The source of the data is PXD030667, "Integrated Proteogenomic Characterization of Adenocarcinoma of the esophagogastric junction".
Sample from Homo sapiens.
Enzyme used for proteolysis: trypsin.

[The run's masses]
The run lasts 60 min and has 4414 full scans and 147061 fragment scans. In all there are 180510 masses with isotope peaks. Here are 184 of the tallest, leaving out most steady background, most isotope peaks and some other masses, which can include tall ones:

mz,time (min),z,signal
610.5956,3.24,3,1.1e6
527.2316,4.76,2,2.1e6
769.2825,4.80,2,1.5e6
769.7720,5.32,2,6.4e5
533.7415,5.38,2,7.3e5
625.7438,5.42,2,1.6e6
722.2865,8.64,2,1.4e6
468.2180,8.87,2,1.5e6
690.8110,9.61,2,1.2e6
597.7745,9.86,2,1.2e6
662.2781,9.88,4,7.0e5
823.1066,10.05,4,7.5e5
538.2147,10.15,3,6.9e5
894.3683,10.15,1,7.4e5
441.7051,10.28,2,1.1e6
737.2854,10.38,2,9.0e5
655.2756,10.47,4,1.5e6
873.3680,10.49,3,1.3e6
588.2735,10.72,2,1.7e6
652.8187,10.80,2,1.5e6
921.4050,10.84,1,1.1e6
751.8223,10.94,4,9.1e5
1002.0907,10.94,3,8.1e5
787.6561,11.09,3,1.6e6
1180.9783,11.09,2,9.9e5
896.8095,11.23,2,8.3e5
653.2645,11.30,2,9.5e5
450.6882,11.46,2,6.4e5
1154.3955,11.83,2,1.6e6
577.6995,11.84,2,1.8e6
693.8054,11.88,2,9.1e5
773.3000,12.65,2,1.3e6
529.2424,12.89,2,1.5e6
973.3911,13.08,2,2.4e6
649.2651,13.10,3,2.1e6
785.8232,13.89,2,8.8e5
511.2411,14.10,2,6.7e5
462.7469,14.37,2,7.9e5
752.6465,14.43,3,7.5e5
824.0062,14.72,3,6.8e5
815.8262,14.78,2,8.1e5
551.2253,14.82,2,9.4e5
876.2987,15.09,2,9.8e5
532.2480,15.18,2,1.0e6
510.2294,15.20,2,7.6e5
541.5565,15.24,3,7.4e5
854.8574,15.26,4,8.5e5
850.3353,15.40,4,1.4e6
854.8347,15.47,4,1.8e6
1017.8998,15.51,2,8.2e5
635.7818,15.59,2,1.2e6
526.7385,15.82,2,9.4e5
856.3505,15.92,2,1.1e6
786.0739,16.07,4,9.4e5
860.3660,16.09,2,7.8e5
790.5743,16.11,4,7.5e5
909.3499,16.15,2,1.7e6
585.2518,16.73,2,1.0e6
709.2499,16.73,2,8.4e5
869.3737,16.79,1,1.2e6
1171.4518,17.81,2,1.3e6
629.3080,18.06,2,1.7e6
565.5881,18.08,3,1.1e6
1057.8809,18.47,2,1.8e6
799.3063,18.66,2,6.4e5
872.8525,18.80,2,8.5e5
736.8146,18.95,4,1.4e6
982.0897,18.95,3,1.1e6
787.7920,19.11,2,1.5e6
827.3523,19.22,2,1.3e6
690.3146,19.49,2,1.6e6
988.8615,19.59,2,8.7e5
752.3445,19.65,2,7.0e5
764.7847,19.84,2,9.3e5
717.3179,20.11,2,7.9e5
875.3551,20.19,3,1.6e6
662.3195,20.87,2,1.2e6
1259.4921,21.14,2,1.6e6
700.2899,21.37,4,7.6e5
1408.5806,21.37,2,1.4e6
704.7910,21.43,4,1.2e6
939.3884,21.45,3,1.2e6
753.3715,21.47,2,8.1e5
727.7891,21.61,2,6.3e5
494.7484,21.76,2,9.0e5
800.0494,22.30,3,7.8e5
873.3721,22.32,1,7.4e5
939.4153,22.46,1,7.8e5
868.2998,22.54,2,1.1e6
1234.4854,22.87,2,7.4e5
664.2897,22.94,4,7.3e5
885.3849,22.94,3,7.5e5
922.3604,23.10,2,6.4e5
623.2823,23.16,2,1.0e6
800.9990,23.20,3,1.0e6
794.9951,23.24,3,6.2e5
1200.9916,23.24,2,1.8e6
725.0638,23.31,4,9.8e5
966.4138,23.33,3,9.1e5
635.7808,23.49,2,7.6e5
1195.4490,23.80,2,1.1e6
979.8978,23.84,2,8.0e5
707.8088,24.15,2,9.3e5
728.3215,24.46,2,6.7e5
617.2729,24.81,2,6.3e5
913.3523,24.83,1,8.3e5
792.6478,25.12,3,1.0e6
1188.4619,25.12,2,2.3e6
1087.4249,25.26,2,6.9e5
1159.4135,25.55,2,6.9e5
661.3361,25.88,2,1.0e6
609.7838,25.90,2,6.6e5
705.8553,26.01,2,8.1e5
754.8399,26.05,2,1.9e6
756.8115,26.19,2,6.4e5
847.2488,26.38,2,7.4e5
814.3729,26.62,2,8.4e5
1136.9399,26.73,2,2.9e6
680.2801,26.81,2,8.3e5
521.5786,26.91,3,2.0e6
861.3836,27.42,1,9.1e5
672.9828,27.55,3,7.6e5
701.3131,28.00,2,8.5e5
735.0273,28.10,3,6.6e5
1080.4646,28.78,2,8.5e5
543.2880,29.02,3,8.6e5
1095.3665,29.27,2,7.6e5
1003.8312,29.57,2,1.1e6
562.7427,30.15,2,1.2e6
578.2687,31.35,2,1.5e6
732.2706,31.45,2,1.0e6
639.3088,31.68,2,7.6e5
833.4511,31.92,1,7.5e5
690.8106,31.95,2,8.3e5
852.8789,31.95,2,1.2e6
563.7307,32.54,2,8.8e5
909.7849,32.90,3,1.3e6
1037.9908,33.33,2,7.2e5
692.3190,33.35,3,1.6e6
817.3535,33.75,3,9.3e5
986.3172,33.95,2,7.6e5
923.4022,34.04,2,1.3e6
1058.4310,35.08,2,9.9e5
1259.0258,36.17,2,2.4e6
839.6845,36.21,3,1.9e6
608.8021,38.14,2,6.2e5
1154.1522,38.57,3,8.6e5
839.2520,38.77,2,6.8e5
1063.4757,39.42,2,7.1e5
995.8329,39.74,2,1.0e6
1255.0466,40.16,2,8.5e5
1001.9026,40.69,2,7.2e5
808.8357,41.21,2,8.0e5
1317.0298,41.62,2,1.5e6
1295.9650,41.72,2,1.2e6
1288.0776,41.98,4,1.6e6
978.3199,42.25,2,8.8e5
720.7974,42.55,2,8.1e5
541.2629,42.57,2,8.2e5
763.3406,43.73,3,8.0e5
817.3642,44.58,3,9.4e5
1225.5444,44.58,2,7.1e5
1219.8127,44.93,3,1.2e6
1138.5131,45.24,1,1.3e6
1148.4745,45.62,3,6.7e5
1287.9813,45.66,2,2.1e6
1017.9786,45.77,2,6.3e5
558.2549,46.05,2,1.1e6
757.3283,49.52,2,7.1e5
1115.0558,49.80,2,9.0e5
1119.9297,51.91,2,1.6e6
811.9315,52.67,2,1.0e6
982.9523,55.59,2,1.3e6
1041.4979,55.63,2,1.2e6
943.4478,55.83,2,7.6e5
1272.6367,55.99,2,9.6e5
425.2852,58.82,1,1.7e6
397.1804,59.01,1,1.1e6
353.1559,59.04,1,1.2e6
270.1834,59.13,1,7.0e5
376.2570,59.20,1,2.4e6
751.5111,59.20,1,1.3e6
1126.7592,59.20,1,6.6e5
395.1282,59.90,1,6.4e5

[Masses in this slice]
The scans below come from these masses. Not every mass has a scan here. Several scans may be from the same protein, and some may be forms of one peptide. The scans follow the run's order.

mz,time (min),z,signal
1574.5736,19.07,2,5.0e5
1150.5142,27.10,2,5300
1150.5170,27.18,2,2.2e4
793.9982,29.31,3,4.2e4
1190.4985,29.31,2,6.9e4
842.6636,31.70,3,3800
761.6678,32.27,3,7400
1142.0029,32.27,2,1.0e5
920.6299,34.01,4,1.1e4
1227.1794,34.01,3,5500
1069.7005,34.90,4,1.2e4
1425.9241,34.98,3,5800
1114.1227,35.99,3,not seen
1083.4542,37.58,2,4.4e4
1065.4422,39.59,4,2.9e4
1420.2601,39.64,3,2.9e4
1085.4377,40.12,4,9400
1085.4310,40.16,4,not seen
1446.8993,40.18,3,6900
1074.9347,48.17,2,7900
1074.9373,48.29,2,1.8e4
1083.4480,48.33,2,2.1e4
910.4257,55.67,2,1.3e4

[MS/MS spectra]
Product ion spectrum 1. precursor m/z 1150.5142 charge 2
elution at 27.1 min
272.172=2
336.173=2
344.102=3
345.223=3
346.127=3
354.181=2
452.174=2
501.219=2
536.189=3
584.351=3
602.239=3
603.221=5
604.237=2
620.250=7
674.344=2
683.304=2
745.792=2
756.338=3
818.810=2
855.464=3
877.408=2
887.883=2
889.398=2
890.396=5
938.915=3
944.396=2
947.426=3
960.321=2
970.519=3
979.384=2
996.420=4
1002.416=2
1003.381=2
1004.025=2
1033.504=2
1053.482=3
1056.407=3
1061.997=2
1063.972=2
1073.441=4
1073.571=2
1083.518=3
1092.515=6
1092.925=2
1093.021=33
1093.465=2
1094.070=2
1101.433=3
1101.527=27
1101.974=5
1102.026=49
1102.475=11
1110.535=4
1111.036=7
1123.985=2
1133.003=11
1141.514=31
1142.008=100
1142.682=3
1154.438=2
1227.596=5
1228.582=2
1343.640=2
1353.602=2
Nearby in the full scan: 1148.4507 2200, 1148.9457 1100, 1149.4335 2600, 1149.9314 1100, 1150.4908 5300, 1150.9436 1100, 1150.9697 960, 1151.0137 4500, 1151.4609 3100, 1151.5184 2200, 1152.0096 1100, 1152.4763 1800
Best candidate: QRS[Phospho]PAPGSPDEEGGAEAPAAGIR
Confidence: fairly high, 90%
Competing matches: -
From: Synemin (SYNM, O15061)
Ion assignments: y3 345.223 | y6 584.351 | b5-H2O 602.239 | b5-NH3 603.221 | b5 620.250 | y9 855.464 | b10-NH3 1056.407 | b10 1073.441 | parent-H3PO4 2+ 1101.527 | parent-H3PO4 2+ iso1 1102.026 | parent-H2O 2+ 1141.514 | parent-NH3 2+ 1142.008 | y13 1227.596

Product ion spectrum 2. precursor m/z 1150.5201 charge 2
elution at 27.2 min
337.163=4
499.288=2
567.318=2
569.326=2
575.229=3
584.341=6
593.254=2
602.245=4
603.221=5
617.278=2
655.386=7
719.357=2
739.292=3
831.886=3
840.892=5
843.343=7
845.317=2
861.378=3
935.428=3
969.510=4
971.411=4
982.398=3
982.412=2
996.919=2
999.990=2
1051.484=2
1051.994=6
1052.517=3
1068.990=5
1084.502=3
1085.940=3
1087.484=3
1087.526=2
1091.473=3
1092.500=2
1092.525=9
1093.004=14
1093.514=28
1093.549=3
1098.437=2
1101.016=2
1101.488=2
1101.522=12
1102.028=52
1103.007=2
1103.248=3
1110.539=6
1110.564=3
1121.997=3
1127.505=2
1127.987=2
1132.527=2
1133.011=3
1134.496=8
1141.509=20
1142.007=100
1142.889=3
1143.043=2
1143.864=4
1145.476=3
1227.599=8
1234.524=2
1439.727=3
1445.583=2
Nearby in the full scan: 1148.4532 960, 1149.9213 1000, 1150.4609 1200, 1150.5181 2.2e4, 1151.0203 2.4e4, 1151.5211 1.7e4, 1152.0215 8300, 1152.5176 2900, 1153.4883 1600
Best candidate: QRS[Phospho]PAPGSPDEEGGAEAPAAGIR
Confidence: fairly high, 85%
Competing matches: -
From: Synemin (SYNM, O15061)
Ion assignments: y6-NH3 567.318 | y6 584.341 | b5-H2O 602.245 | b5-NH3 603.221 | b12-H3PO4 2+ 617.278 | y7 655.386 | y18-H2O 2+ 831.886 | y18 2+ 840.892 | b8-H2O 843.343 | b8 861.378 | y11 969.510 | parent-H3PO4 2+ 1101.522 | parent-H2O 2+ 1141.509 | parent-NH3 2+ 1142.007 | y13 1227.599 | b14 1445.583

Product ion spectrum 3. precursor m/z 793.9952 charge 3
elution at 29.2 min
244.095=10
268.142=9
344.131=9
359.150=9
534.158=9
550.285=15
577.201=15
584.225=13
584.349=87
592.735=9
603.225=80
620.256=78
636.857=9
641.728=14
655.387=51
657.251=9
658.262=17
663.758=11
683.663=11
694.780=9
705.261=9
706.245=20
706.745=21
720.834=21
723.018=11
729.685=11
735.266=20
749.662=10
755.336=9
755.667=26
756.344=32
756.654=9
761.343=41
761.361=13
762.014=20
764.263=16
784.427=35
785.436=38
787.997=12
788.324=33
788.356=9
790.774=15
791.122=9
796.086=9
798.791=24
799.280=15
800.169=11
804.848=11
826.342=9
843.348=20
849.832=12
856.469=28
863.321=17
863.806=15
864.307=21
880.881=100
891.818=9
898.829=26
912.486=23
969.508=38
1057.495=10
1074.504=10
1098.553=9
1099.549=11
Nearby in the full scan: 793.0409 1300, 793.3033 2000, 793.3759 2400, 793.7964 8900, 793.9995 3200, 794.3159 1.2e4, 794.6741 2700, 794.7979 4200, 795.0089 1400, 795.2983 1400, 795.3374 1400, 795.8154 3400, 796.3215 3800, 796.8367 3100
Against scan 2, the neutral mass is about 79.94 Da heavier. Shared peaks include scan 2's y6, y7 and y11. Moved by the same mass, divided by the ion's charge: that scan's y18 2+ to 880.881.
Best candidate: QRS[Phospho]PAPGS[Phospho]PDEEGGAEAPAAGIR
Confidence: fairly high, 90%
Competing matches: -
From: Synemin (SYNM, O15061)
Ion assignments: b2-NH3 268.142 | int PGS[Phospho]PD 534.158 | b10 2+ 577.201 | y6 584.349 | b11-H3PO4 2+ 592.735 | b5-NH3 603.225 | b5 620.256 | b11 2+ 641.728 | y7 655.387 | b12-H3PO4 2+ 657.251 | b12 2+ 706.245 | b12 2+ iso1 706.745 | parent-H3PO4 3+ 761.343 | y8 784.427 | parent-H2O 3+ 787.997 | parent-NH3 3+ 788.324 | b15 2+ 798.791 | b8-H3PO4 843.348 | b17-H3PO4 2+ 849.832 | b16 2+ 863.321 | y18 2+ 880.881 | b17 2+ 898.829 | y10 912.486 | y11 969.508 | y12 1098.553 | y12 iso1 1099.549

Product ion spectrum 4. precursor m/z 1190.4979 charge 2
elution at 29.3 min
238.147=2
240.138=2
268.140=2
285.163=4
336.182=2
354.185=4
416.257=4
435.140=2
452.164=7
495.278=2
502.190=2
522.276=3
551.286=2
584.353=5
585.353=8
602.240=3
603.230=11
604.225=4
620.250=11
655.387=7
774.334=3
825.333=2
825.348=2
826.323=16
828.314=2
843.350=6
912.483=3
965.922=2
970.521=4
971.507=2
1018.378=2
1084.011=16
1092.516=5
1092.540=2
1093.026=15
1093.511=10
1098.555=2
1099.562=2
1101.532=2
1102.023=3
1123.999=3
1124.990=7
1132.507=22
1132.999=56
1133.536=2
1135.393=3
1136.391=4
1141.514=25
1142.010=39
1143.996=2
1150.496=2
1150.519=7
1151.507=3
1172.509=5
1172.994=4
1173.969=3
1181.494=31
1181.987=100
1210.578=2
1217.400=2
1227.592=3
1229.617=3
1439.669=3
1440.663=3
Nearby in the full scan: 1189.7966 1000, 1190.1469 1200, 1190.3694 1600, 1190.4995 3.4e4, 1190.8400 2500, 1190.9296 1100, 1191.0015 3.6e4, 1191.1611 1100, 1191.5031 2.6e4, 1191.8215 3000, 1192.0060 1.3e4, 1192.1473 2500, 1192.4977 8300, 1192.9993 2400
The same neutral mass as scan 3, at another charge and at about the same time. Shared peaks include scan 3's b5, y6, y7, y10 and y12.
Best candidate: QRS[Phospho]PAPGS[Phospho]PDEEGGAEAPAAGIR
Confidence: high, 99%
Competing matches: -
From: Synemin (SYNM, O15061)
Ion assignments: b2-NH3 268.140 | b2 285.163 | b3-H3PO4 354.185 | y4 416.257 | b3-NH3 435.140 | b3 452.164 | b5-H3PO4 522.276 | y6 584.353 | b5-H2O 602.240 | b5-NH3 603.230 | b5 620.250 | y7 655.387 | b7 774.334 | b8-H3PO4 843.350 | y10 912.483 | b20 2+ 1018.378 | y12 1098.555 | y12 iso1 1099.562 | b10-H2O 1135.393 | b10-NH3 1136.391 | parent-H3PO4 2+ 1141.514 | parent-H3PO4 2+ iso1 1142.010 | parent-H2O 2+ 1181.494 | parent-NH3 2+ 1181.987 | y13-NH3 1210.578 | y13 1227.592 | y15 1439.669 | y15 iso1 1440.663

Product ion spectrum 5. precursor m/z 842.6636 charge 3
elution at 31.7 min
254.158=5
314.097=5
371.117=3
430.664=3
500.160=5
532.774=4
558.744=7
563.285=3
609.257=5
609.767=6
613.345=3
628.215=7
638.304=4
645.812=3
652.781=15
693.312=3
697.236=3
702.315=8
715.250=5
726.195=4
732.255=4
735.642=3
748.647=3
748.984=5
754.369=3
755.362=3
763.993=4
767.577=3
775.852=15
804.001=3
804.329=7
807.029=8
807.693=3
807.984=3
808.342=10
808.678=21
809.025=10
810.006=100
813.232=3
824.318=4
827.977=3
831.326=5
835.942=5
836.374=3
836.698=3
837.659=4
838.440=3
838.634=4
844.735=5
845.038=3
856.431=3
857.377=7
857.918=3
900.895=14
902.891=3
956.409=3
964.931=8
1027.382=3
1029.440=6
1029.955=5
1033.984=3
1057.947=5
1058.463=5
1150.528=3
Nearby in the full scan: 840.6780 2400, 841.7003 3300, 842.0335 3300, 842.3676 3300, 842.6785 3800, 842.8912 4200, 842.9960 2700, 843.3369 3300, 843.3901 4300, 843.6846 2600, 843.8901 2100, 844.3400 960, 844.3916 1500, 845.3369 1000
Best candidate: DS[Phospho]EGEQSYFVSTPDEHPGGHDR
Confidence: high, 99%
Competing matches: -
From: Synemin (SYNM, O15061)
Ion assignments: b3-H3PO4 314.097 | b4-H3PO4 371.117 | b5-H3PO4 500.160 | y10 2+ 558.744 | y11 2+ 609.257 | b6-H3PO4 628.215 | y6 638.304 | y12 2+ 652.781 | y13-H2O 2+ 693.312 | y13 2+ 702.315 | b7-H3PO4 715.250 | b6 726.195 | y14 2+ 775.852 | parent-H3PO4 3+ 810.006 | b7 813.232 | y15 2+ 857.377 | y16 2+ 900.895 | y17-NH3 2+ 956.409 | y17 2+ 964.931 | y18 2+ 1029.440 | y19 2+ 1057.947

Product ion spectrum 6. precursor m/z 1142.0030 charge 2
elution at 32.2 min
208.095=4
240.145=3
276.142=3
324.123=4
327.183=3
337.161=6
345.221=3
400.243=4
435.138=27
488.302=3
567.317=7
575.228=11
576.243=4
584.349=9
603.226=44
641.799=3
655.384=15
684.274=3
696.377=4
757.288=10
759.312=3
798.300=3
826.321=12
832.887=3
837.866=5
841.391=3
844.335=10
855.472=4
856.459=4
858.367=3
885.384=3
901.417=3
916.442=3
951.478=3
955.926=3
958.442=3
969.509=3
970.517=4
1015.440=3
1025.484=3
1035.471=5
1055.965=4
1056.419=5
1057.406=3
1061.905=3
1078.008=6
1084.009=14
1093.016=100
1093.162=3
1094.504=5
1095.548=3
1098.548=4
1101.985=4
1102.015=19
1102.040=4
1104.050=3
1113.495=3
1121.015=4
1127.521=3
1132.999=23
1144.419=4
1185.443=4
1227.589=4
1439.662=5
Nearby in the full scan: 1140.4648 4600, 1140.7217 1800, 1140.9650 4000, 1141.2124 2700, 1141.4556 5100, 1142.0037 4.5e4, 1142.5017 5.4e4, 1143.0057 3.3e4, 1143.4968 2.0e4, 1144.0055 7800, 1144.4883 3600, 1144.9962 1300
Relative to scan 1, the neutral mass is about 17.02 Da lighter. Shared peaks include scan 1's y3, y6, y9 and y13. Shifted by that mass: that scan's b5 to 603.226, b10 to 1056.419.
Best candidate: [Gln->pyro-Glu]-QRS[Phospho]PAPGSPDEEGGAEAPAAGIR
Confidence: high, 98%
Competing matches: -
From: Synemin (SYNM, O15061)
Ion assignments: a2 240.145 | b3-H3PO4 337.161 | y3 345.221 | b3 435.138 | y6-NH3 567.317 | a5 575.228 | y6 584.349 | b5 603.226 | y7 655.384 | b7 757.288 | b8-H2O 826.321 | b8 844.335 | y9 855.472 | b19-H3PO4 2+ 885.384 | y20-NH3 2+ 916.442 | b10-H3PO4 958.442 | y11 969.509 | y11 iso1 970.517 | b10 1056.419 | parent-H3PO4 2+ 1093.016 | y12 1098.548 | parent-H2O 2+ 1132.999 | b11 1185.443 | y13 1227.589 | y15 1439.662

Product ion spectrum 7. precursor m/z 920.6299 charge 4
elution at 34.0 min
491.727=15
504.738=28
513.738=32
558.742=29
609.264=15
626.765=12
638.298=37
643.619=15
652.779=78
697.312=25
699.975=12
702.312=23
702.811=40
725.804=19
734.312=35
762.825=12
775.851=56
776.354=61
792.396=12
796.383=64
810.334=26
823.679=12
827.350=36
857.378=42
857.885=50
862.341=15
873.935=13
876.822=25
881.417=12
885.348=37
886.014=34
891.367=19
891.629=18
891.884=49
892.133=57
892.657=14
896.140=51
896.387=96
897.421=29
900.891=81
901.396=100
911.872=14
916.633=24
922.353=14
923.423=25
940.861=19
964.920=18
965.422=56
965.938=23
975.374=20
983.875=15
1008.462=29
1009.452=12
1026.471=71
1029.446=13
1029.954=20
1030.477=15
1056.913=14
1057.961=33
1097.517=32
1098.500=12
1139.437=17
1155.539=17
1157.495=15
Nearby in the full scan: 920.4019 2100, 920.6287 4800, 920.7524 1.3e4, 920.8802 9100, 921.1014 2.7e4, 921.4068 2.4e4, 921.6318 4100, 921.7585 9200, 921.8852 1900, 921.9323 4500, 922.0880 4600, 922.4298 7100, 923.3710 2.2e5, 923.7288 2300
Against scan 5, the neutral mass is about 1153.52 Da heavier. Recurring here: that scan's y12 2+, y13 2+, y14 2+, y15 2+, y16 2+, y17 2+, y18 2+ and y19 2+.
Best candidate: TTHVEEVTEAGDS[Phospho]EGEQSYFVSTPDEHPGGHDR
Confidence: high, 99%
Competing matches: -
From: Synemin (SYNM, O15061)
Ion assignments: b9-H2O 2+ 504.738 | b9 2+ 513.738 | y10 2+ 558.742 | y11 2+ 609.264 | y6 638.298 | y17 3+ 643.619 | y12 2+ 652.779 | b6 697.312 | y13 2+ 702.312 | b14-H3PO4 2+ 734.312 | b15-H3PO4 2+ 762.825 | y14 2+ 775.851 | y14 2+ iso1 776.354 | b7 796.383 | b16-H3PO4 2+ 827.350 | y15 2+ 857.378 | y15 2+ iso1 857.885 | y24 3+ 885.348 | b17-H3PO4 2+ 891.367 | y16-H2O 2+ 891.884 | parent-H3PO4 4+ 896.140 | parent-H3PO4 4+ iso1 896.387 | b8 897.421 | y16 2+ 900.891 | y16 2+ iso1 901.396 | y17 2+ 964.920 | b18-NH3 2+ 975.374 | b18 2+ 983.875 | b9-H2O 1008.462 | b9 1026.471 | y18 2+ 1029.446 | y18 2+ iso1 1029.954 | y19 2+ 1057.961 | b10 1097.517

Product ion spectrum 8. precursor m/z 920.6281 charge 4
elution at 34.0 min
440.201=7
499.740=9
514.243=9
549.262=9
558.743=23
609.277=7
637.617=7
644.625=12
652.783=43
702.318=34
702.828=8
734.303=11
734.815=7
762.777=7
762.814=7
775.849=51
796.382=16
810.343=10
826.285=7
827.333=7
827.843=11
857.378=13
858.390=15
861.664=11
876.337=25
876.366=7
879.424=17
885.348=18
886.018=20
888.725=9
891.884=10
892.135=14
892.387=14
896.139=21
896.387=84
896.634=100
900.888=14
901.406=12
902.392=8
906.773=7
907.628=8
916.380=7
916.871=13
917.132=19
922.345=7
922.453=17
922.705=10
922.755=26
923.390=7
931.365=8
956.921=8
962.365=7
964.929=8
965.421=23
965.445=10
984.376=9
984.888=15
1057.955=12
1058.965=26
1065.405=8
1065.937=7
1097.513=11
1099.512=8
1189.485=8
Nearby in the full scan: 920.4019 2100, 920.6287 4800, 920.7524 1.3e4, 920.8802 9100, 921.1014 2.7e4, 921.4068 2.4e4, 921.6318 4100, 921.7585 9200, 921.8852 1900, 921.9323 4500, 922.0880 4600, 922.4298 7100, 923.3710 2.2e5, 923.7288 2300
Same precursor as scan 7 and at about the same time. Recurring here: scan 7's y12 2+, y13 2+, y14 2+, y15 2+, y16 2+, y17 2+, y19 2+ and y24 3+.
Best candidate: TTHVEEVTEAGDS[Phospho]EGEQSYFVSTPDEHPGGHDR
Confidence: low, 55%
Competing matches: T[Phospho]THVEEVTEAGDSEGEQSYFVSTPDEHPGGHDR - very low, 15%; TTHVEEVT[Phospho]EAGDSEGEQSYFVSTPDEHPGGHDR - very low, 10%; TT[Phospho]HVEEVTEAGDSEGEQSYFVSTPDEHPGGHDR - very low, 5%
Same sequence; the site is what is uncertain.
From: Synemin (SYNM, O15061)
Ion assignments, assuming the first: b10 2+ 549.262 | y10 2+ 558.743 | y11 2+ 609.277 | y12 2+ 652.783 | y13 2+ 702.318 | b14-H3PO4 2+ 734.303 | b15-H3PO4 2+ 762.814 | y14 2+ 775.849 | b7 796.382 | b16-H3PO4 2+ 827.333 | y15 2+ 857.378 | y23 3+ 861.664 | b16 2+ 876.337 | b8-H2O 879.424 | y24 3+ 885.348 | y16-H2O 2+ 891.884 | y16-NH3 2+ 892.387 | parent-H3PO4 4+ 896.139 | parent-H3PO4 4+ iso1 896.387 | parent-H3PO4 4+ iso2 896.634 | y16 2+ 900.888 | parent-NH3 4+ 916.380 | b17-H2O 2+ 931.365 | y17 2+ 964.929 | y19 2+ 1057.955 | b19 2+ 1065.405 | b10 1097.513

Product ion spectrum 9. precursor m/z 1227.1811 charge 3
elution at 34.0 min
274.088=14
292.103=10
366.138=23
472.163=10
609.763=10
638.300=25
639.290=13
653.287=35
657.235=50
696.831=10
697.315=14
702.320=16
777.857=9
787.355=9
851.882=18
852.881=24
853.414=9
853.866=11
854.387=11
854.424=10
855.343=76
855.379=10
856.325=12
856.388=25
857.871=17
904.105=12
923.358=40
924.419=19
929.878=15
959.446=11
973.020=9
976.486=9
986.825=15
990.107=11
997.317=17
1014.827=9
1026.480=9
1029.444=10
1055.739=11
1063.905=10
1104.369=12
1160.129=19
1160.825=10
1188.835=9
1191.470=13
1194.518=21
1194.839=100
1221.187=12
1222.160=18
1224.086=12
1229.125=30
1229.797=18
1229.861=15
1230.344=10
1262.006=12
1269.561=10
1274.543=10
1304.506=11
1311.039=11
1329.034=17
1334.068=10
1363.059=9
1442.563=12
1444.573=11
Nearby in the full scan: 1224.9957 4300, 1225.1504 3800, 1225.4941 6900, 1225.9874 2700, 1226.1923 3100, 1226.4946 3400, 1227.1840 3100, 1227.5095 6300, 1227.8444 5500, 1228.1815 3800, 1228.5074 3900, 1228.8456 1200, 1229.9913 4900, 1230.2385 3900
Best candidate: TTHVEEVTEAGDS[Phospho]EGEQSYFVSTPDEHPGGHDR
Confidence: very low, 30%
Competing matches: TTHVEEVTEAGDSEGEQS[Phospho]YFVSTPDEHPGGHDR - very low, 10%; TTHVEEVTEAGDSEGEQSY[Phospho]FVSTPDEHPGGHDR - very low, 10%
Same sequence; the site is what is uncertain.
From: Synemin (SYNM, O15061), if the peptide is right
Ion assignments, assuming the first: y6 638.300 | b6 697.315 | y13 2+ 702.320 | b9 1026.480 | y18 2+ 1029.444 | parent-H3PO4 3+ 1194.518 | b12 1269.561 | y26 2+ 1442.563 | b26-NH3 2+ 1444.573

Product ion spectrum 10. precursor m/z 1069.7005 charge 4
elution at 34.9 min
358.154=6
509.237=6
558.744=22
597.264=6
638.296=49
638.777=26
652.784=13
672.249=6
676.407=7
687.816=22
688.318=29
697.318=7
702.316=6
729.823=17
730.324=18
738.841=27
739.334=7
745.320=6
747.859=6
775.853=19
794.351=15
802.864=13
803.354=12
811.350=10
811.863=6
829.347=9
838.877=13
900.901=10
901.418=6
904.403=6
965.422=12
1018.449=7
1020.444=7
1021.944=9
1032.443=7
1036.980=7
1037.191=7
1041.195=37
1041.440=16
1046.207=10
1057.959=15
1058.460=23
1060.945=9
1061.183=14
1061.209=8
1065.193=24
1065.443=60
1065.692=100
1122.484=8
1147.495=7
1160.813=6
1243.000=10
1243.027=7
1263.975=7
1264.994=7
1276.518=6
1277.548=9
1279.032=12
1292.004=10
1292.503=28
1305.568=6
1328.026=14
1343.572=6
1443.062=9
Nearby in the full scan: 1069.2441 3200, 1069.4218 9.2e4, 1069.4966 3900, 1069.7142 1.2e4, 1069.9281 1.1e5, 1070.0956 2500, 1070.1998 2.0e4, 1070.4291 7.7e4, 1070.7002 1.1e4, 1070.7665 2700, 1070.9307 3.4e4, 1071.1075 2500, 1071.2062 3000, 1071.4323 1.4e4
Best candidate: QPQENTTHVEEVTEAGDS[Phospho]EGEQSYFVSTPDEHPGGHDR
Confidence: low, 40%
Competing matches: QPQENT[Phospho]THVEEVTEAGDSEGEQSYFVSTPDEHPGGHDR - very low, 25%; QPQENTT[Phospho]HVEEVTEAGDSEGEQSYFVSTPDEHPGGHDR - very low, 20%
Same sequence; the site is what is uncertain.
From: Synemin (SYNM, O15061)
Ion assignments, assuming the first: b9-H2O 2+ 509.237 | y10 2+ 558.744 | b5 597.264 | y6 638.296 | b11-NH3 2+ 638.777 | y12 2+ 652.784 | b12-H2O 2+ 687.816 | b12-H2O 2+ iso1 688.318 | y13 2+ 702.316 | b13-NH3 2+ 738.841 | y14 2+ 775.853 | b14-H2O 2+ 802.864 | b14-NH3 2+ 803.354 | b14 2+ 811.863 | b15-NH3 2+ 838.877 | y16 2+ 900.901 | y8 904.403 | b9-NH3 1018.449 | y18-H2O 2+ 1020.444 | b19-H3PO4 2+ 1032.443 | y19 2+ 1057.959 | y19 2+ iso1 1058.460 | b20-H3PO4 2+ 1060.945 | parent-H2O 4+ 1065.193 | parent-NH3 4+ 1065.443 | parent-NH3 4+ iso1 1065.692 | y20 2+ 1122.484 | b10-NH3 1147.495 | y23-H3PO4 2+ 1243.027 | y23 2+ 1292.004 | y23 2+ iso1 1292.503

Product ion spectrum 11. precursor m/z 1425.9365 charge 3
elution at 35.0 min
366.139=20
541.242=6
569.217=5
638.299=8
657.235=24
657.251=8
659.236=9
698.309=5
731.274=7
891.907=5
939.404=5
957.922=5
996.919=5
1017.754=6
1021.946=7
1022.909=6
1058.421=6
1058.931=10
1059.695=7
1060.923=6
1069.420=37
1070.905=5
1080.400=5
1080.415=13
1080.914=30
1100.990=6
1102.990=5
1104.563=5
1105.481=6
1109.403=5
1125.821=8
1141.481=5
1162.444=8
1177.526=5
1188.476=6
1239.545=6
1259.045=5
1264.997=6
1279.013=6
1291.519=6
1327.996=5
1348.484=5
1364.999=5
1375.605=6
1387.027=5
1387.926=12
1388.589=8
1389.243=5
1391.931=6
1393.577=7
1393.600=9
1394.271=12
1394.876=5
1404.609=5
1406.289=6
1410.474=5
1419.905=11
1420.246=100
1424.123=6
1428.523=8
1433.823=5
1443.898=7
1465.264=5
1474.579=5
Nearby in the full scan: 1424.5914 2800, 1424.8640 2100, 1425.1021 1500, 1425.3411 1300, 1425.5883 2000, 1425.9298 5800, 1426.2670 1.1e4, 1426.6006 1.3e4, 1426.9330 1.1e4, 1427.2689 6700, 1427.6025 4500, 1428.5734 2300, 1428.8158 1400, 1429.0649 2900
Best candidate: QPQENTTHVEEVTEAGDSEGEQSYFVST[Phospho]PDEHPGGHDR
Confidence: very low, 15%
Competing matches: QPQENTTHVEEVTEAGDSEGEQSYFVS[Phospho]TPDEHPGGHDR - very low, 10%; QPQENTTHVEEVTEAGDSEGEQS[Phospho]YFVSTPDEHPGGHDR - very low, 10%; QPQENTTHVEEVTEAGDS[Phospho]EGEQSYFVSTPDEHPGGHDR - very low, 5%
Same sequence; the site is what is uncertain.
From: Synemin (SYNM, O15061), if the peptide is right
Ion assignments, assuming the first: y5 541.242 | y6 638.299 | b6 698.309 | y16-H3PO4 2+ 891.907 | y18-NH3 2+ 1060.923 | y18 2+ 1069.420 | y20 2+ 1162.444 | b12-NH3 1375.605 | b25-NH3 2+ 1388.589 | y26-H3PO4 2+ 1393.577 | parent-H2O 3+ 1419.905 | parent-NH3 3+ 1420.246

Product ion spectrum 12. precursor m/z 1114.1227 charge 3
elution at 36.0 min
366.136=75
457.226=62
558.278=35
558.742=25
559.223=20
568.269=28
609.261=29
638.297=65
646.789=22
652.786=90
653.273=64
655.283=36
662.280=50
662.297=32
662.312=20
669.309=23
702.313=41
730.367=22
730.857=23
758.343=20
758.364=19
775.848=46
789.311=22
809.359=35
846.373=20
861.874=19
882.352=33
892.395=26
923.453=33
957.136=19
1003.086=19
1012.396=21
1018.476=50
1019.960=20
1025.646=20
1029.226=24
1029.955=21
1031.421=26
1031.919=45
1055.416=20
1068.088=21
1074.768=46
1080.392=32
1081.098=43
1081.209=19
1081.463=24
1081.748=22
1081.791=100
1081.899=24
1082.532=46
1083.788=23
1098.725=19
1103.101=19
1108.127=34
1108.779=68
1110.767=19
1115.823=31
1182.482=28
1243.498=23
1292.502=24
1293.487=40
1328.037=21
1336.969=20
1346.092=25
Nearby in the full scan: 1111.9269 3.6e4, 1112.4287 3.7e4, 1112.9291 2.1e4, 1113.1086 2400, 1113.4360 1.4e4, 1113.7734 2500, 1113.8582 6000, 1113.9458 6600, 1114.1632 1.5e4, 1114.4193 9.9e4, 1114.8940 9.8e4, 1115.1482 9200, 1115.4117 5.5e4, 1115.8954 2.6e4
Relative to scan 7, this peptide measures about 339.14 Da lighter. The peaks in common include that scan's y6, y10 2+, y11 2+, y12 2+, y13 2+ and y14 2+. Moved by the same mass: that scan's b8 to 558.278 (b5 here), b10 to 758.364 (b7 here).
Best candidate: VEEVTEAGDS[Phospho]EGEQSYFVSTPDEHPGGHDR
Confidence: low, 50%
Competing matches: VEEVTEAGDSEGEQS[Phospho]YFVSTPDEHPGGHDR - very low, 35%
Same sequence; the site is what is uncertain.
From: Synemin (SYNM, O15061)
Ion assignments, assuming the first: b4 457.226 | b5 558.278 | y10 2+ 558.742 | y11 2+ 609.261 | y6 638.297 | y12 2+ 652.786 | b6-H2O 669.309 | y13 2+ 702.313 | b7 758.364 | y14 2+ 775.848 | y16-NH3 2+ 892.395 | y29 3+ 1081.098 | parent-H3PO4 3+ 1081.463 | parent-H2O 3+ 1108.127

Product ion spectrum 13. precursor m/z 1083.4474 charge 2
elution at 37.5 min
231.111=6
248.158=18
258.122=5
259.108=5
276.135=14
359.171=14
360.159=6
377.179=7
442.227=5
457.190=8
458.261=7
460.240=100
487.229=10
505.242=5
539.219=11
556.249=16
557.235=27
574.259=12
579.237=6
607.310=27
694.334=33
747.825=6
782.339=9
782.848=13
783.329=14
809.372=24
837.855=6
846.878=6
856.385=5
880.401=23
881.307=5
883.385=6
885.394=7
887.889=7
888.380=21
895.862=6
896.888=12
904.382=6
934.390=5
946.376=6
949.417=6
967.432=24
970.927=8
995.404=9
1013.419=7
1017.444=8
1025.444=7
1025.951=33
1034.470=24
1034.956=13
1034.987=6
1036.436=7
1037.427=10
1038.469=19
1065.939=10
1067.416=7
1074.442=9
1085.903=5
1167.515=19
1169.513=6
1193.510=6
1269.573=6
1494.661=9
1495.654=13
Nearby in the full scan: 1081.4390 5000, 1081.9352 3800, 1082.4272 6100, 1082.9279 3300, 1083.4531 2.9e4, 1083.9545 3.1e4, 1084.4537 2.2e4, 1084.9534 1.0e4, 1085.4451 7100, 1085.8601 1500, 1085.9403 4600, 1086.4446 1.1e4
Best candidate: QFTQS[Phospho]PETEASADSFPDTK
Confidence: high, 99%
Competing matches: -
From: Synemin (SYNM, O15061)
Ion assignments: y2 248.158 | b2-H2O 258.122 | b2-NH3 259.108 | b2 276.135 | b3-H2O 359.171 | b3-NH3 360.159 | b3 377.179 | y4-H2O 442.227 | int PETE 457.190 | y4 460.240 | b4-H2O 487.229 | b4 505.242 | b5-H3PO4 574.259 | y5 607.310 | y6 694.334 | y14 2+ 747.825 | y15-H3PO4 2+ 782.339 | y15-H3PO4 2+ iso1 782.848 | y7 809.372 | y8 880.401 | b7-NH3 881.307 | y17-H3PO4 2+ 896.888 | y9-H2O 949.417 | y9 967.432 | parent-H3PO4 2+ 1034.470 | y10 1038.469 | parent-H2O 2+ 1074.442 | y11 1167.515 | y14 1494.661 | y14 iso1 1495.654

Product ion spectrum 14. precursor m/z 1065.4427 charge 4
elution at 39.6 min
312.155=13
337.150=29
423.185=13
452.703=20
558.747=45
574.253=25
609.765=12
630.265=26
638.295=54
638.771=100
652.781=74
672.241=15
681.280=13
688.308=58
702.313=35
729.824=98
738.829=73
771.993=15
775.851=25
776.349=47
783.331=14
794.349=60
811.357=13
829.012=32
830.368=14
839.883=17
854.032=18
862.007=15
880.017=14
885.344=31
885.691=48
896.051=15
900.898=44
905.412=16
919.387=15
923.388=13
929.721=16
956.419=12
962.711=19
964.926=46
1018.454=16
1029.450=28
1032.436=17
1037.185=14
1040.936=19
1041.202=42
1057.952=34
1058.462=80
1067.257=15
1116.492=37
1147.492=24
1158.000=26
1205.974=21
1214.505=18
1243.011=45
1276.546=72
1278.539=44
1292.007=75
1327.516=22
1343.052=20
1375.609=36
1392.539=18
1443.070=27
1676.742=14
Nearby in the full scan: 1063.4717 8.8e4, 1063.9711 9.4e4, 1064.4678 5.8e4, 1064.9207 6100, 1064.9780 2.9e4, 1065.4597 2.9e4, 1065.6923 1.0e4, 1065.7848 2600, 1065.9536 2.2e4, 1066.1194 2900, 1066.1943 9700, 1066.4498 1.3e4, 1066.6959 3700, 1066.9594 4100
Relative to scan 7, the neutral mass is about 579.25 Da heavier. Shared peaks include that scan's y12 2+, y13 2+, y14 2+, y16 2+, y17 2+, y18 2+, y19 2+ and y24 3+. Moved by the same mass: scan 7's b6 to 1276.546 (b11 here), b7 to 1375.609 (b12 here), b10 to 1676.742 (b15 here).
Best candidate: [Gln->pyro-Glu]-QPQENTTHVEEVTEAGDS[Phospho]EGEQSYFVSTPDEHPGGHDR
Confidence: high, 99%
Competing matches: -
From: Synemin (SYNM, O15061)
Ion assignments: b3 337.150 | y8 2+ 452.703 | y10 2+ 558.747 | b10 2+ 574.253 | b11-NH3 2+ 630.265 | y6 638.295 | b11 2+ 638.771 | y12 2+ 652.781 | b6 681.280 | b12 2+ 688.308 | y13 2+ 702.313 | b13-H2O 2+ 729.824 | b13 2+ 738.829 | y14 2+ 775.851 | b14-H2O 2+ 794.349 | b15-NH3 2+ 830.368 | y24 3+ 885.344 | y16 2+ 900.898 | b8 919.387 | y17-NH3 2+ 956.419 | y17 2+ 964.926 | b9 1018.454 | y18 2+ 1029.450 | parent-H3PO4 4+ 1040.936 | y19 2+ 1057.952 | y19 2+ iso1 1058.462 | y10 1116.492 | b10 1147.492 | y21 2+ 1205.974 | y22-H3PO4 2+ 1214.505 | y23-H3PO4 2+ 1243.011 | b11 1276.546 | y24-H3PO4 2+ 1278.539 | y23 2+ 1292.007 | y24 2+ 1327.516 | y25-H3PO4 2+ 1343.052 | b12 1375.609 | b15 1676.742

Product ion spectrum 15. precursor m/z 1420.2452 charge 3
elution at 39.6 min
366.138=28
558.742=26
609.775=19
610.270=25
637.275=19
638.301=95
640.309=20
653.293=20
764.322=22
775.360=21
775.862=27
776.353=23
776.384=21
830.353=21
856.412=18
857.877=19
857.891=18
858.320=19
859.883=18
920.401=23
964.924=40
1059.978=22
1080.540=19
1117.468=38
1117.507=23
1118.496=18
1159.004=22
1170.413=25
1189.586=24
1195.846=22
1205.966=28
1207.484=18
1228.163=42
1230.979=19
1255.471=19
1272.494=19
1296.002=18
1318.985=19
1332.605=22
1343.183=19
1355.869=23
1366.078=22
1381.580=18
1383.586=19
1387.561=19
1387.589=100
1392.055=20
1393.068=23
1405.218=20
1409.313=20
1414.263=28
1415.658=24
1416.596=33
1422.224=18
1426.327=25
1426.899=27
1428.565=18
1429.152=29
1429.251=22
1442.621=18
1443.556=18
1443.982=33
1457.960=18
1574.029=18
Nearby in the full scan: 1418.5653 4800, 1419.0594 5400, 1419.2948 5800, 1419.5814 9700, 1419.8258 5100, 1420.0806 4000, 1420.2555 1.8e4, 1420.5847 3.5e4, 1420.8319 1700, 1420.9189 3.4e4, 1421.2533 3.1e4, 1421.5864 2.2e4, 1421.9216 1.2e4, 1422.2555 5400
Best candidate: [Gln->pyro-Glu]-QPQENT[Phospho]THVEEVTEAGDSEGEQSYFVSTPDEHPGGHDR
Confidence: very low, 20%
Competing matches: [Gln->pyro-Glu]-QPQENTT[Phospho]HVEEVTEAGDSEGEQSYFVSTPDEHPGGHDR - very low, 10%; [Gln->pyro-Glu]-QPQENTTHVEEVTEAGDSEGEQSY[Phospho]FVSTPDEHPGGHDR - very low, 10%; [Gln->pyro-Glu]-QPQENTTHVEEVTEAGDS[Phospho]EGEQSYFVSTPDEHPGGHDR - very low, 5%
Same sequence; the site is what is uncertain.
From: Synemin (SYNM, O15061), if the peptide is right
Ion assignments, assuming the first: y10 2+ 558.742 | y6 638.301 | b7-H3PO4 764.322 | y7 775.360 | y14 2+ 775.862 | y17 2+ 964.924 | parent-H3PO4 3+ 1387.589 | parent-H2O 3+ 1414.263 | b25 2+ 1428.565

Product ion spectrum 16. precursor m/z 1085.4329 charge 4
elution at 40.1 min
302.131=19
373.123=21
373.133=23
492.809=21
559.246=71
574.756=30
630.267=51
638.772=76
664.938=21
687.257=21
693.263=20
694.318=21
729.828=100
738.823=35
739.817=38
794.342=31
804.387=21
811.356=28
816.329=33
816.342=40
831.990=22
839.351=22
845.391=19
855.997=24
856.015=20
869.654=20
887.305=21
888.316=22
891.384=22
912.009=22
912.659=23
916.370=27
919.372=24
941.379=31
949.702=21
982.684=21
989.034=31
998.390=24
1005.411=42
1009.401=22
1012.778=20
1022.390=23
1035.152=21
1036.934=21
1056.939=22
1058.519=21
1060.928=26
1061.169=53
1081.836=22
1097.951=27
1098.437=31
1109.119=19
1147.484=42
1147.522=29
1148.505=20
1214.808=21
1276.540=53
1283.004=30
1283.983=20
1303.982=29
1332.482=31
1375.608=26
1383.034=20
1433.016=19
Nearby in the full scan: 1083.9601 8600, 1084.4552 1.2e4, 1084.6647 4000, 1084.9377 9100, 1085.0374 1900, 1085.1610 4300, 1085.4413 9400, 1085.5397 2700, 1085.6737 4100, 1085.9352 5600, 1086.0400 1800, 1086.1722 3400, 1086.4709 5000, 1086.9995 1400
Best candidate: [Gln->pyro-Glu]-QPQENTTHVEEVTEAGDSEGEQSYFVS[Phospho]T[Phospho]PDEHPGGHDR
Confidence: very low, 10%
Competing matches: [Gln->pyro-Glu]-QPQENTTHVEEVTEAGDS[Phospho]EGEQS[Phospho]YFVSTPDEHPGGHDR - very low, 10%; [Gln->pyro-Glu]-QPQENTTHVEEVTEAGDS[Phospho]EGEQSY[Phospho]FVSTPDEHPGGHDR - very low, 5%; [Gln->pyro-Glu]-QPQENTTHVEEVTEAGDSEGEQSY[Phospho]FVST[Phospho]PDEHPGGHDR - very low, 5%
Same sequence; the site is what is uncertain.
From: Synemin (SYNM, O15061), if the peptide is right
Ion assignments, assuming the first: y8 3+ 302.131 | int EAGD 373.133 | b11-NH3 2+ 630.267 | b11 2+ 638.772 | b13-H2O 2+ 729.828 | b13 2+ 738.823 | b14-H2O 2+ 794.342 | y23 3+ 888.316 | a8 891.384 | y24 3+ 912.009 | b17-NH3 2+ 916.370 | b8 919.372 | parent-H3PO4 4+ 1060.928 | b10 1147.484 | b11 1276.540 | y23-H3PO4 2+ 1283.004 | b12 1375.608 | y25-H3PO4 2+ 1383.034

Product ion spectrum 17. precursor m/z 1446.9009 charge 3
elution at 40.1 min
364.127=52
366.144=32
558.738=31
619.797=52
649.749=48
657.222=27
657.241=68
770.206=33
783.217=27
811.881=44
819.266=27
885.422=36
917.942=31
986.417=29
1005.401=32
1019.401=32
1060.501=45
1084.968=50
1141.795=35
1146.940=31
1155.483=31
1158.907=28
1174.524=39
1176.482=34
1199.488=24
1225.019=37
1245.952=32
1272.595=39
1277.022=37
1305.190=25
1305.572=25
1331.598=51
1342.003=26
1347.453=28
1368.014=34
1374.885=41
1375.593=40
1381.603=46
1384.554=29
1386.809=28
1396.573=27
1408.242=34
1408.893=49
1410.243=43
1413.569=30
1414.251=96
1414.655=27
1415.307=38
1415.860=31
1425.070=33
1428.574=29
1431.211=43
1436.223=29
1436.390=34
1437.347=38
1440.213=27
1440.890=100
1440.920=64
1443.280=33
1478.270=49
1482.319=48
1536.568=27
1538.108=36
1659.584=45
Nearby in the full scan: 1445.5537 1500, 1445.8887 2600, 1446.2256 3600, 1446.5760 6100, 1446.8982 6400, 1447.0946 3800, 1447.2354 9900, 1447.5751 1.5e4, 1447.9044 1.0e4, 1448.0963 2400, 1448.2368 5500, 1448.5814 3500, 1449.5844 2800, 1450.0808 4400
Best candidate: unassigned

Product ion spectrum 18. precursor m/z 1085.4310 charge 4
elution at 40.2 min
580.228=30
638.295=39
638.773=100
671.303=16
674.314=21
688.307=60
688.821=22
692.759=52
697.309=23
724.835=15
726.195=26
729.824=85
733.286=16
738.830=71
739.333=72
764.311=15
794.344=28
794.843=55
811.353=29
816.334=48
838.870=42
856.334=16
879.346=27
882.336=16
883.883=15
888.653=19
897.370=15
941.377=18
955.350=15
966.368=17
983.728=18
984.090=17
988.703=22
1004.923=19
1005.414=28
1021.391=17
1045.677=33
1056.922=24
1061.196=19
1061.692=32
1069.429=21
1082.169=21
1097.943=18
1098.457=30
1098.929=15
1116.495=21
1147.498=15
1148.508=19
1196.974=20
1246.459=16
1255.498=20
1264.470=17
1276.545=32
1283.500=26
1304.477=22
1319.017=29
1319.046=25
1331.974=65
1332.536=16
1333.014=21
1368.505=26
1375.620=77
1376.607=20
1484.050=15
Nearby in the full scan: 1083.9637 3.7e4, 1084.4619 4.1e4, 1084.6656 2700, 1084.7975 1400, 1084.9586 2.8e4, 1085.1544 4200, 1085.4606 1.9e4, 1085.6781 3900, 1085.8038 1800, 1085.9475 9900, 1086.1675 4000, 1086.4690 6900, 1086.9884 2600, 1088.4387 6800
Best candidate: [Gln->pyro-Glu]-QPQENTTHVEEVTEAGDS[Phospho]EGEQSY[Phospho]FVSTPDEHPGGHDR
Confidence: low, 40%
Competing matches: [Gln->pyro-Glu]-QPQENTTHVEEVTEAGDS[Phospho]EGEQSYFVST[Phospho]PDEHPGGHDR - very low, 15%; [Gln->pyro-Glu]-QPQENTTHVEEVTEAGDS[Phospho]EGEQSYFVS[Phospho]TPDEHPGGHDR - very low, 15%
Same sequence; the site is what is uncertain.
From: Synemin (SYNM, O15061), if the peptide is right
Ion assignments, assuming the first: b5 580.228 | y6 638.295 | b11 2+ 638.773 | b12 2+ 688.307 | b13-H2O 2+ 729.824 | b13 2+ 738.830 | b13 2+ iso1 739.333 | b7-H2O 764.311 | b14-H2O 2+ 794.344 | b14-NH3 2+ 794.843 | b15 2+ 838.870 | y15 2+ 897.370 | y26 3+ 988.703 | y17 2+ 1004.923 | y18 2+ 1069.429 | y19 2+ 1097.943 | y10-H2O 1098.457 | y10 1116.495 | b10 1147.498 | b10 iso1 1148.508 | y21-H3PO4 2+ 1196.974 | b23-H2O 2+ 1264.470 | b11 1276.545 | y23 2+ 1331.974 | b12 1375.620

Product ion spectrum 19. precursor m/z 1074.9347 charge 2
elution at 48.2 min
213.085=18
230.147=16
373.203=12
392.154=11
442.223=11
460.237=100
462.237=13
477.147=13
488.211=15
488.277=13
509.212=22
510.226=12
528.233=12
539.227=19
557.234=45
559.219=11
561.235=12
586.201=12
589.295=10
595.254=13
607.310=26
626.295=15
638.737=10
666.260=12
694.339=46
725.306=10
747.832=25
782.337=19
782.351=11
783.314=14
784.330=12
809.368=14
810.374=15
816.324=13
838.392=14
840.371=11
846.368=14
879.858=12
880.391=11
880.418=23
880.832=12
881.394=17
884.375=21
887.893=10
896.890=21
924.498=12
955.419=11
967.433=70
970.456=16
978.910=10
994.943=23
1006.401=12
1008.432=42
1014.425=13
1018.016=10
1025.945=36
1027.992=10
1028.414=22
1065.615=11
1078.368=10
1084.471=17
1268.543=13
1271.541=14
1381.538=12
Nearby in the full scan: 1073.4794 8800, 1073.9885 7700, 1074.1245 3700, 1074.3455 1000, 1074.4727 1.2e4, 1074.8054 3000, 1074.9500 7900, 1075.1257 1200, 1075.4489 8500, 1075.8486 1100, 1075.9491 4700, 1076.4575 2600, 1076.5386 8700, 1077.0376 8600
Relative to scan 13, the neutral mass is about 17.03 Da lighter. Shared peaks include scan 13's y4, y5, y6, y7, y8, y9 and y14 2+. Moved by the same mass: that scan's b4 to 488.211.
Best candidate: [Gln->pyro-Glu]-QFTQS[Phospho]PETEASADSFPDTK
Confidence: high, 99%
Competing matches: -
From: Synemin (SYNM, O15061)
Ion assignments: int PD 213.085 | y2-H2O 230.147 | y4-H2O 442.223 | y4 460.237 | b4 488.211 | b5-H3PO4 557.234 | y5-H2O 589.295 | y5 607.310 | y6 694.339 | y14 2+ 747.832 | y15-H3PO4 2+ 782.351 | y7 809.368 | y16-H3PO4 2+ 846.368 | y8 880.391 | b8-H3PO4 884.375 | y17-H3PO4 2+ 896.890 | y9 967.433 | parent-H3PO4 2+ 1025.945 | b10-H3PO4 1084.471 | y12 1268.543

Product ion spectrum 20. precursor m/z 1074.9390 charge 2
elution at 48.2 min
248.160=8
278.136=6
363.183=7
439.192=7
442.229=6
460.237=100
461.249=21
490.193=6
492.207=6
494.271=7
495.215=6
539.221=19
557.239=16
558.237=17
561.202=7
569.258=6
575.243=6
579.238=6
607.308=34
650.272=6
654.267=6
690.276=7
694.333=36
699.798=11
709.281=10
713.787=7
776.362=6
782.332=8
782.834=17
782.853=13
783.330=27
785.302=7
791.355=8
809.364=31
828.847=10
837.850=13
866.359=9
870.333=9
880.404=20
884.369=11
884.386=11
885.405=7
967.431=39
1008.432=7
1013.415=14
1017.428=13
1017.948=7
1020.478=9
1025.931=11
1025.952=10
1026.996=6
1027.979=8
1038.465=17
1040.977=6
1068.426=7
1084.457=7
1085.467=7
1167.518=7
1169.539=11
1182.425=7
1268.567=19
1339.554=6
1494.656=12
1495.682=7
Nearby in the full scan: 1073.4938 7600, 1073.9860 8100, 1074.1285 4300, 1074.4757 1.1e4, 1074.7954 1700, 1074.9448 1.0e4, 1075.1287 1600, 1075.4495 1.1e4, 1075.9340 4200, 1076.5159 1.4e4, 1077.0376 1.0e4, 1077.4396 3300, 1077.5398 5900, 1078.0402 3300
Same precursor as scan 19 and at about the same time. Recurring here: that scan's y4, y5, y6, y7, y8, y9 and y12.
Best candidate: [Gln->pyro-Glu]-QFTQS[Phospho]PETEASADSFPDTK
Confidence: high, 98%
Competing matches: -
From: Synemin (SYNM, O15061)
Ion assignments: y2 248.160 | y3 363.183 | y4-H2O 442.229 | y4 460.237 | b5-H3PO4 557.239 | y5 607.308 | y6 694.333 | y15-H3PO4 2+ 782.332 | b7-H3PO4 783.330 | y7-H2O 791.355 | y7 809.364 | y8 880.404 | b8-H3PO4 884.386 | y9 967.431 | b9-H3PO4 1013.415 | y10-H2O 1020.478 | parent-H3PO4 2+ 1025.952 | y10 1038.465 | b10-H3PO4 1084.457 | b10-H3PO4 iso1 1085.467 | y11 1167.518 | b10 1182.425 | y12 1268.567 | y14 1494.656

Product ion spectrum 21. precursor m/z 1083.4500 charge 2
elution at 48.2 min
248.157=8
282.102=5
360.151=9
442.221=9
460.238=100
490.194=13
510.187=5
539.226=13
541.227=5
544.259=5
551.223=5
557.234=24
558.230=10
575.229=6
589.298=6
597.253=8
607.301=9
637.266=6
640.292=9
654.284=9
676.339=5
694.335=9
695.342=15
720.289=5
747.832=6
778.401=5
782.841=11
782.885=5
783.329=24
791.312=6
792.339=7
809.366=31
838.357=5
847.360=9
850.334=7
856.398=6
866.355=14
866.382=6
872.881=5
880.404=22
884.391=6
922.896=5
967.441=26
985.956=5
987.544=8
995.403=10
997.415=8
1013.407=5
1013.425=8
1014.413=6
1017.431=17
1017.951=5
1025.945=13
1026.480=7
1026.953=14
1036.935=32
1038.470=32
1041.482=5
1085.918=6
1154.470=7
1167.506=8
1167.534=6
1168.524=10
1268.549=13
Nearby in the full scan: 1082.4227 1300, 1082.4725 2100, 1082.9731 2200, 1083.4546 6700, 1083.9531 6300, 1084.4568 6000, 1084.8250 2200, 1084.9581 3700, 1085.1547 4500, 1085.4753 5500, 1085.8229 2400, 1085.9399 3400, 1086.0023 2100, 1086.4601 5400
The same precursor as scan 13, but 11 min later. Recurring here: that scan's y5, y6, y7, y8, y9, y10, y11 and y14 2+.
Best candidate: QFTQS[Phospho]PETEASADSFPDTK
Confidence: high, 98%
Competing matches: -
From: Synemin (SYNM, O15061)
Ion assignments: y2 248.157 | b3-NH3 360.151 | y4-H2O 442.221 | y4 460.238 | y5-H2O 589.298 | y5 607.301 | y6-H2O 676.339 | y6 694.335 | y14 2+ 747.832 | y7-NH3 792.339 | y7 809.366 | y8 880.404 | y9 967.441 | y10 1038.470 | y11 1167.506 | y12 1268.549

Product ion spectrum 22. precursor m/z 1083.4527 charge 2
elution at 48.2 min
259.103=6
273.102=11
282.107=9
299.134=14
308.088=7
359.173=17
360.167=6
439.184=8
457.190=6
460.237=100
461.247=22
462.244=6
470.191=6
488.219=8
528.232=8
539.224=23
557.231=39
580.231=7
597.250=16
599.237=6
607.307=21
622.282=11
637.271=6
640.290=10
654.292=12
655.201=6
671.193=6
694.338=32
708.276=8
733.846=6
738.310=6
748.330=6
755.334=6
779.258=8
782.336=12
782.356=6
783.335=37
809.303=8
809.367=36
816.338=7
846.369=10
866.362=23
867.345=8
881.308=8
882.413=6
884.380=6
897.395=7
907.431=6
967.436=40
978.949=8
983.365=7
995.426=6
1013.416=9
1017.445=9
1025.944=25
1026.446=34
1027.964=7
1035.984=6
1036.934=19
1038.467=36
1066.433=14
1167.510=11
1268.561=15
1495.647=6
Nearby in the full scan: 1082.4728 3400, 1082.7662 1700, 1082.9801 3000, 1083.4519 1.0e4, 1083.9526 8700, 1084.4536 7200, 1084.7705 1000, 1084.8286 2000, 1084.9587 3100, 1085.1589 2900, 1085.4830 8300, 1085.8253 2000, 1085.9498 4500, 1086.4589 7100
The same precursor as scan 21 and at about the same time. Recurring here: that scan's y4, y5, y6, y7, y9, y10, y11 and y12.
Best candidate: QFTQS[Phospho]PETEASADSFPDTK
Confidence: high, 99%
Competing matches: -
From: Synemin (SYNM, O15061)
Ion assignments: b2-NH3 259.103 | b3-H2O 359.173 | int PETE 457.190 | y4 460.237 | b4-NH3 488.219 | int PETEA 528.232 | y5 607.307 | b5-NH3 655.201 | y6 694.338 | y15-H3PO4 2+ 782.336 | y7 809.367 | y16-H3PO4 2+ 846.369 | b7-NH3 881.308 | y9 967.436 | y10 1038.467 | y11 1167.510 | y12 1268.561

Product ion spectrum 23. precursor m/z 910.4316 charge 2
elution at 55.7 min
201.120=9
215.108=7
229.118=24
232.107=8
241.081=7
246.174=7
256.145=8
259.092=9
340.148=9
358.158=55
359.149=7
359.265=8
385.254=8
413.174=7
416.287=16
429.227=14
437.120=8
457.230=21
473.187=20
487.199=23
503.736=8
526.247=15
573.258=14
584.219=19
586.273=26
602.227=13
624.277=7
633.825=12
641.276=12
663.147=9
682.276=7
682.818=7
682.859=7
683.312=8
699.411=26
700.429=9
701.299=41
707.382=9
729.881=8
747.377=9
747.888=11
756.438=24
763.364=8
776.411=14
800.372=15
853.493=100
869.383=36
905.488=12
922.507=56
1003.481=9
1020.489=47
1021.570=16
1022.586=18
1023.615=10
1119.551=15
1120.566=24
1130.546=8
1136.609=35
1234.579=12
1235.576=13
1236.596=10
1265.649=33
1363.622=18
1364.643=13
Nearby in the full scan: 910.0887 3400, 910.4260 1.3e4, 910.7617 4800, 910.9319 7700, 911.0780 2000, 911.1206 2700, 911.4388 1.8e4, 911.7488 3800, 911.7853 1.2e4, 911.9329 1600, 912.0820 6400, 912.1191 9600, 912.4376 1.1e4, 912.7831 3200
Best candidate: VEEVEDVS[Phospho]PGPWGLVK
Confidence: high, 99%
Competing matches: -
From: Synemin (SYNM, O15061)
Ion assignments: a2 201.120 | b2 229.118 | int EE-H2O 241.081 | int EE 259.092 | b3-H2O 340.148 | b3 358.158 | y3 359.265 | y4 416.287 | b4 457.230 | int EVED 473.187 | b5 586.273 | y13-H3PO4 2+ 682.859 | y6 699.411 | b6 701.299 | y14-H3PO4 2+ 747.377 | y7 756.438 | b7 800.372 | y8 853.493 | b8-H3PO4 869.383 | y9-H3PO4 922.507 | y9 1020.489 | y10-H3PO4 1021.570 | y10 1119.551 | y11-H3PO4 1136.609 | y11 1234.579 | y11 iso1 1235.576 | y12-H3PO4 1265.649 | y12 1363.622

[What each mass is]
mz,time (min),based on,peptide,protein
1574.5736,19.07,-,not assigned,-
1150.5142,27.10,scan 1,QRS[Phospho]PAPGSPDEEGGAEAPAAGIR,SYNM
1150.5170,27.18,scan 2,QRS[Phospho]PAPGSPDEEGGAEAPAAGIR,SYNM
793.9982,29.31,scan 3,QRS[Phospho]PAPGS[Phospho]PDEEGGAEAPAAGIR,SYNM
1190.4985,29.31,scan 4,QRS[Phospho]PAPGS[Phospho]PDEEGGAEAPAAGIR,SYNM
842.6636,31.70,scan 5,DS[Phospho]EGEQSYFVSTPDEHPGGHDR,SYNM
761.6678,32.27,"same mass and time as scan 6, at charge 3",[Gln->pyro-Glu]-QRS[Phospho]PAPGSPDEEGGAEAPAAGIR,SYNM
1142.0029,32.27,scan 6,[Gln->pyro-Glu]-QRS[Phospho]PAPGSPDEEGGAEAPAAGIR,SYNM
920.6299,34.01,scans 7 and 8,TTHVEEVTEAGDS[Phospho]EGEQSYFVSTPDEHPGGHDR,SYNM
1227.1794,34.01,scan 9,TTHVEEVTEAGDS[Phospho]EGEQSYFVSTPDEHPGGHDR (only a guess),"SYNM, if the peptide is right"
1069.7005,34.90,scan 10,QPQENTTHVEEVTEAGDS[Phospho]EGEQSYFVSTPDEHPGGHDR (site uncertain),SYNM
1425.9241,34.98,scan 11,QPQENTTHVEEVTEAGDSEGEQSYFVST[Phospho]PDEHPGGHDR (only a guess),"SYNM, if the peptide is right"
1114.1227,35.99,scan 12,VEEVTEAGDS[Phospho]EGEQSYFVSTPDEHPGGHDR (site uncertain),SYNM
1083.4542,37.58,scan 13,QFTQS[Phospho]PETEASADSFPDTK,SYNM
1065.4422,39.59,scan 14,[Gln->pyro-Glu]-QPQENTTHVEEVTEAGDS[Phospho]EGEQSYFVSTPDEHPGGHDR,SYNM
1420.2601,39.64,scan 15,[Gln->pyro-Glu]-QPQENT[Phospho]THVEEVTEAGDSEGEQSYFVSTPDEHPGGHDR (only a guess),"SYNM, if the peptide is right"
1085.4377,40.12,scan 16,[Gln->pyro-Glu]-QPQENTTHVEEVTEAGDSEGEQSYFVS[Phospho]T[Phospho]PDEHPGGHDR (only a guess),"SYNM, if the peptide is right"
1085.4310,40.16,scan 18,[Gln->pyro-Glu]-QPQENTTHVEEVTEAGDS[Phospho]EGEQSY[Phospho]FVSTPDEHPGGHDR (only a guess),"SYNM, if the peptide is right"
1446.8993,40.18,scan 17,not assigned,-
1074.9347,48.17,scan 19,[Gln->pyro-Glu]-QFTQS[Phospho]PETEASADSFPDTK,SYNM
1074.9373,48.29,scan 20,[Gln->pyro-Glu]-QFTQS[Phospho]PETEASADSFPDTK,SYNM
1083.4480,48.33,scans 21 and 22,QFTQS[Phospho]PETEASADSFPDTK,SYNM
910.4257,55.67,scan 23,VEEVEDVS[Phospho]PGPWGLVK,SYNM

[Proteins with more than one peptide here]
- Scans 1, 2, 3, 4, 5, 6, 7, 8, 10, 12, 13, 14, 19, 20, 21, 22 and 23: 7 peptides of Synemin (SYNM, O15061). These scans cover residues 649-667, 770-785, 807-844 and 1042-1064 of its 1565 residues. Scans 9, 11, 15, 16 and 18 may belong here too.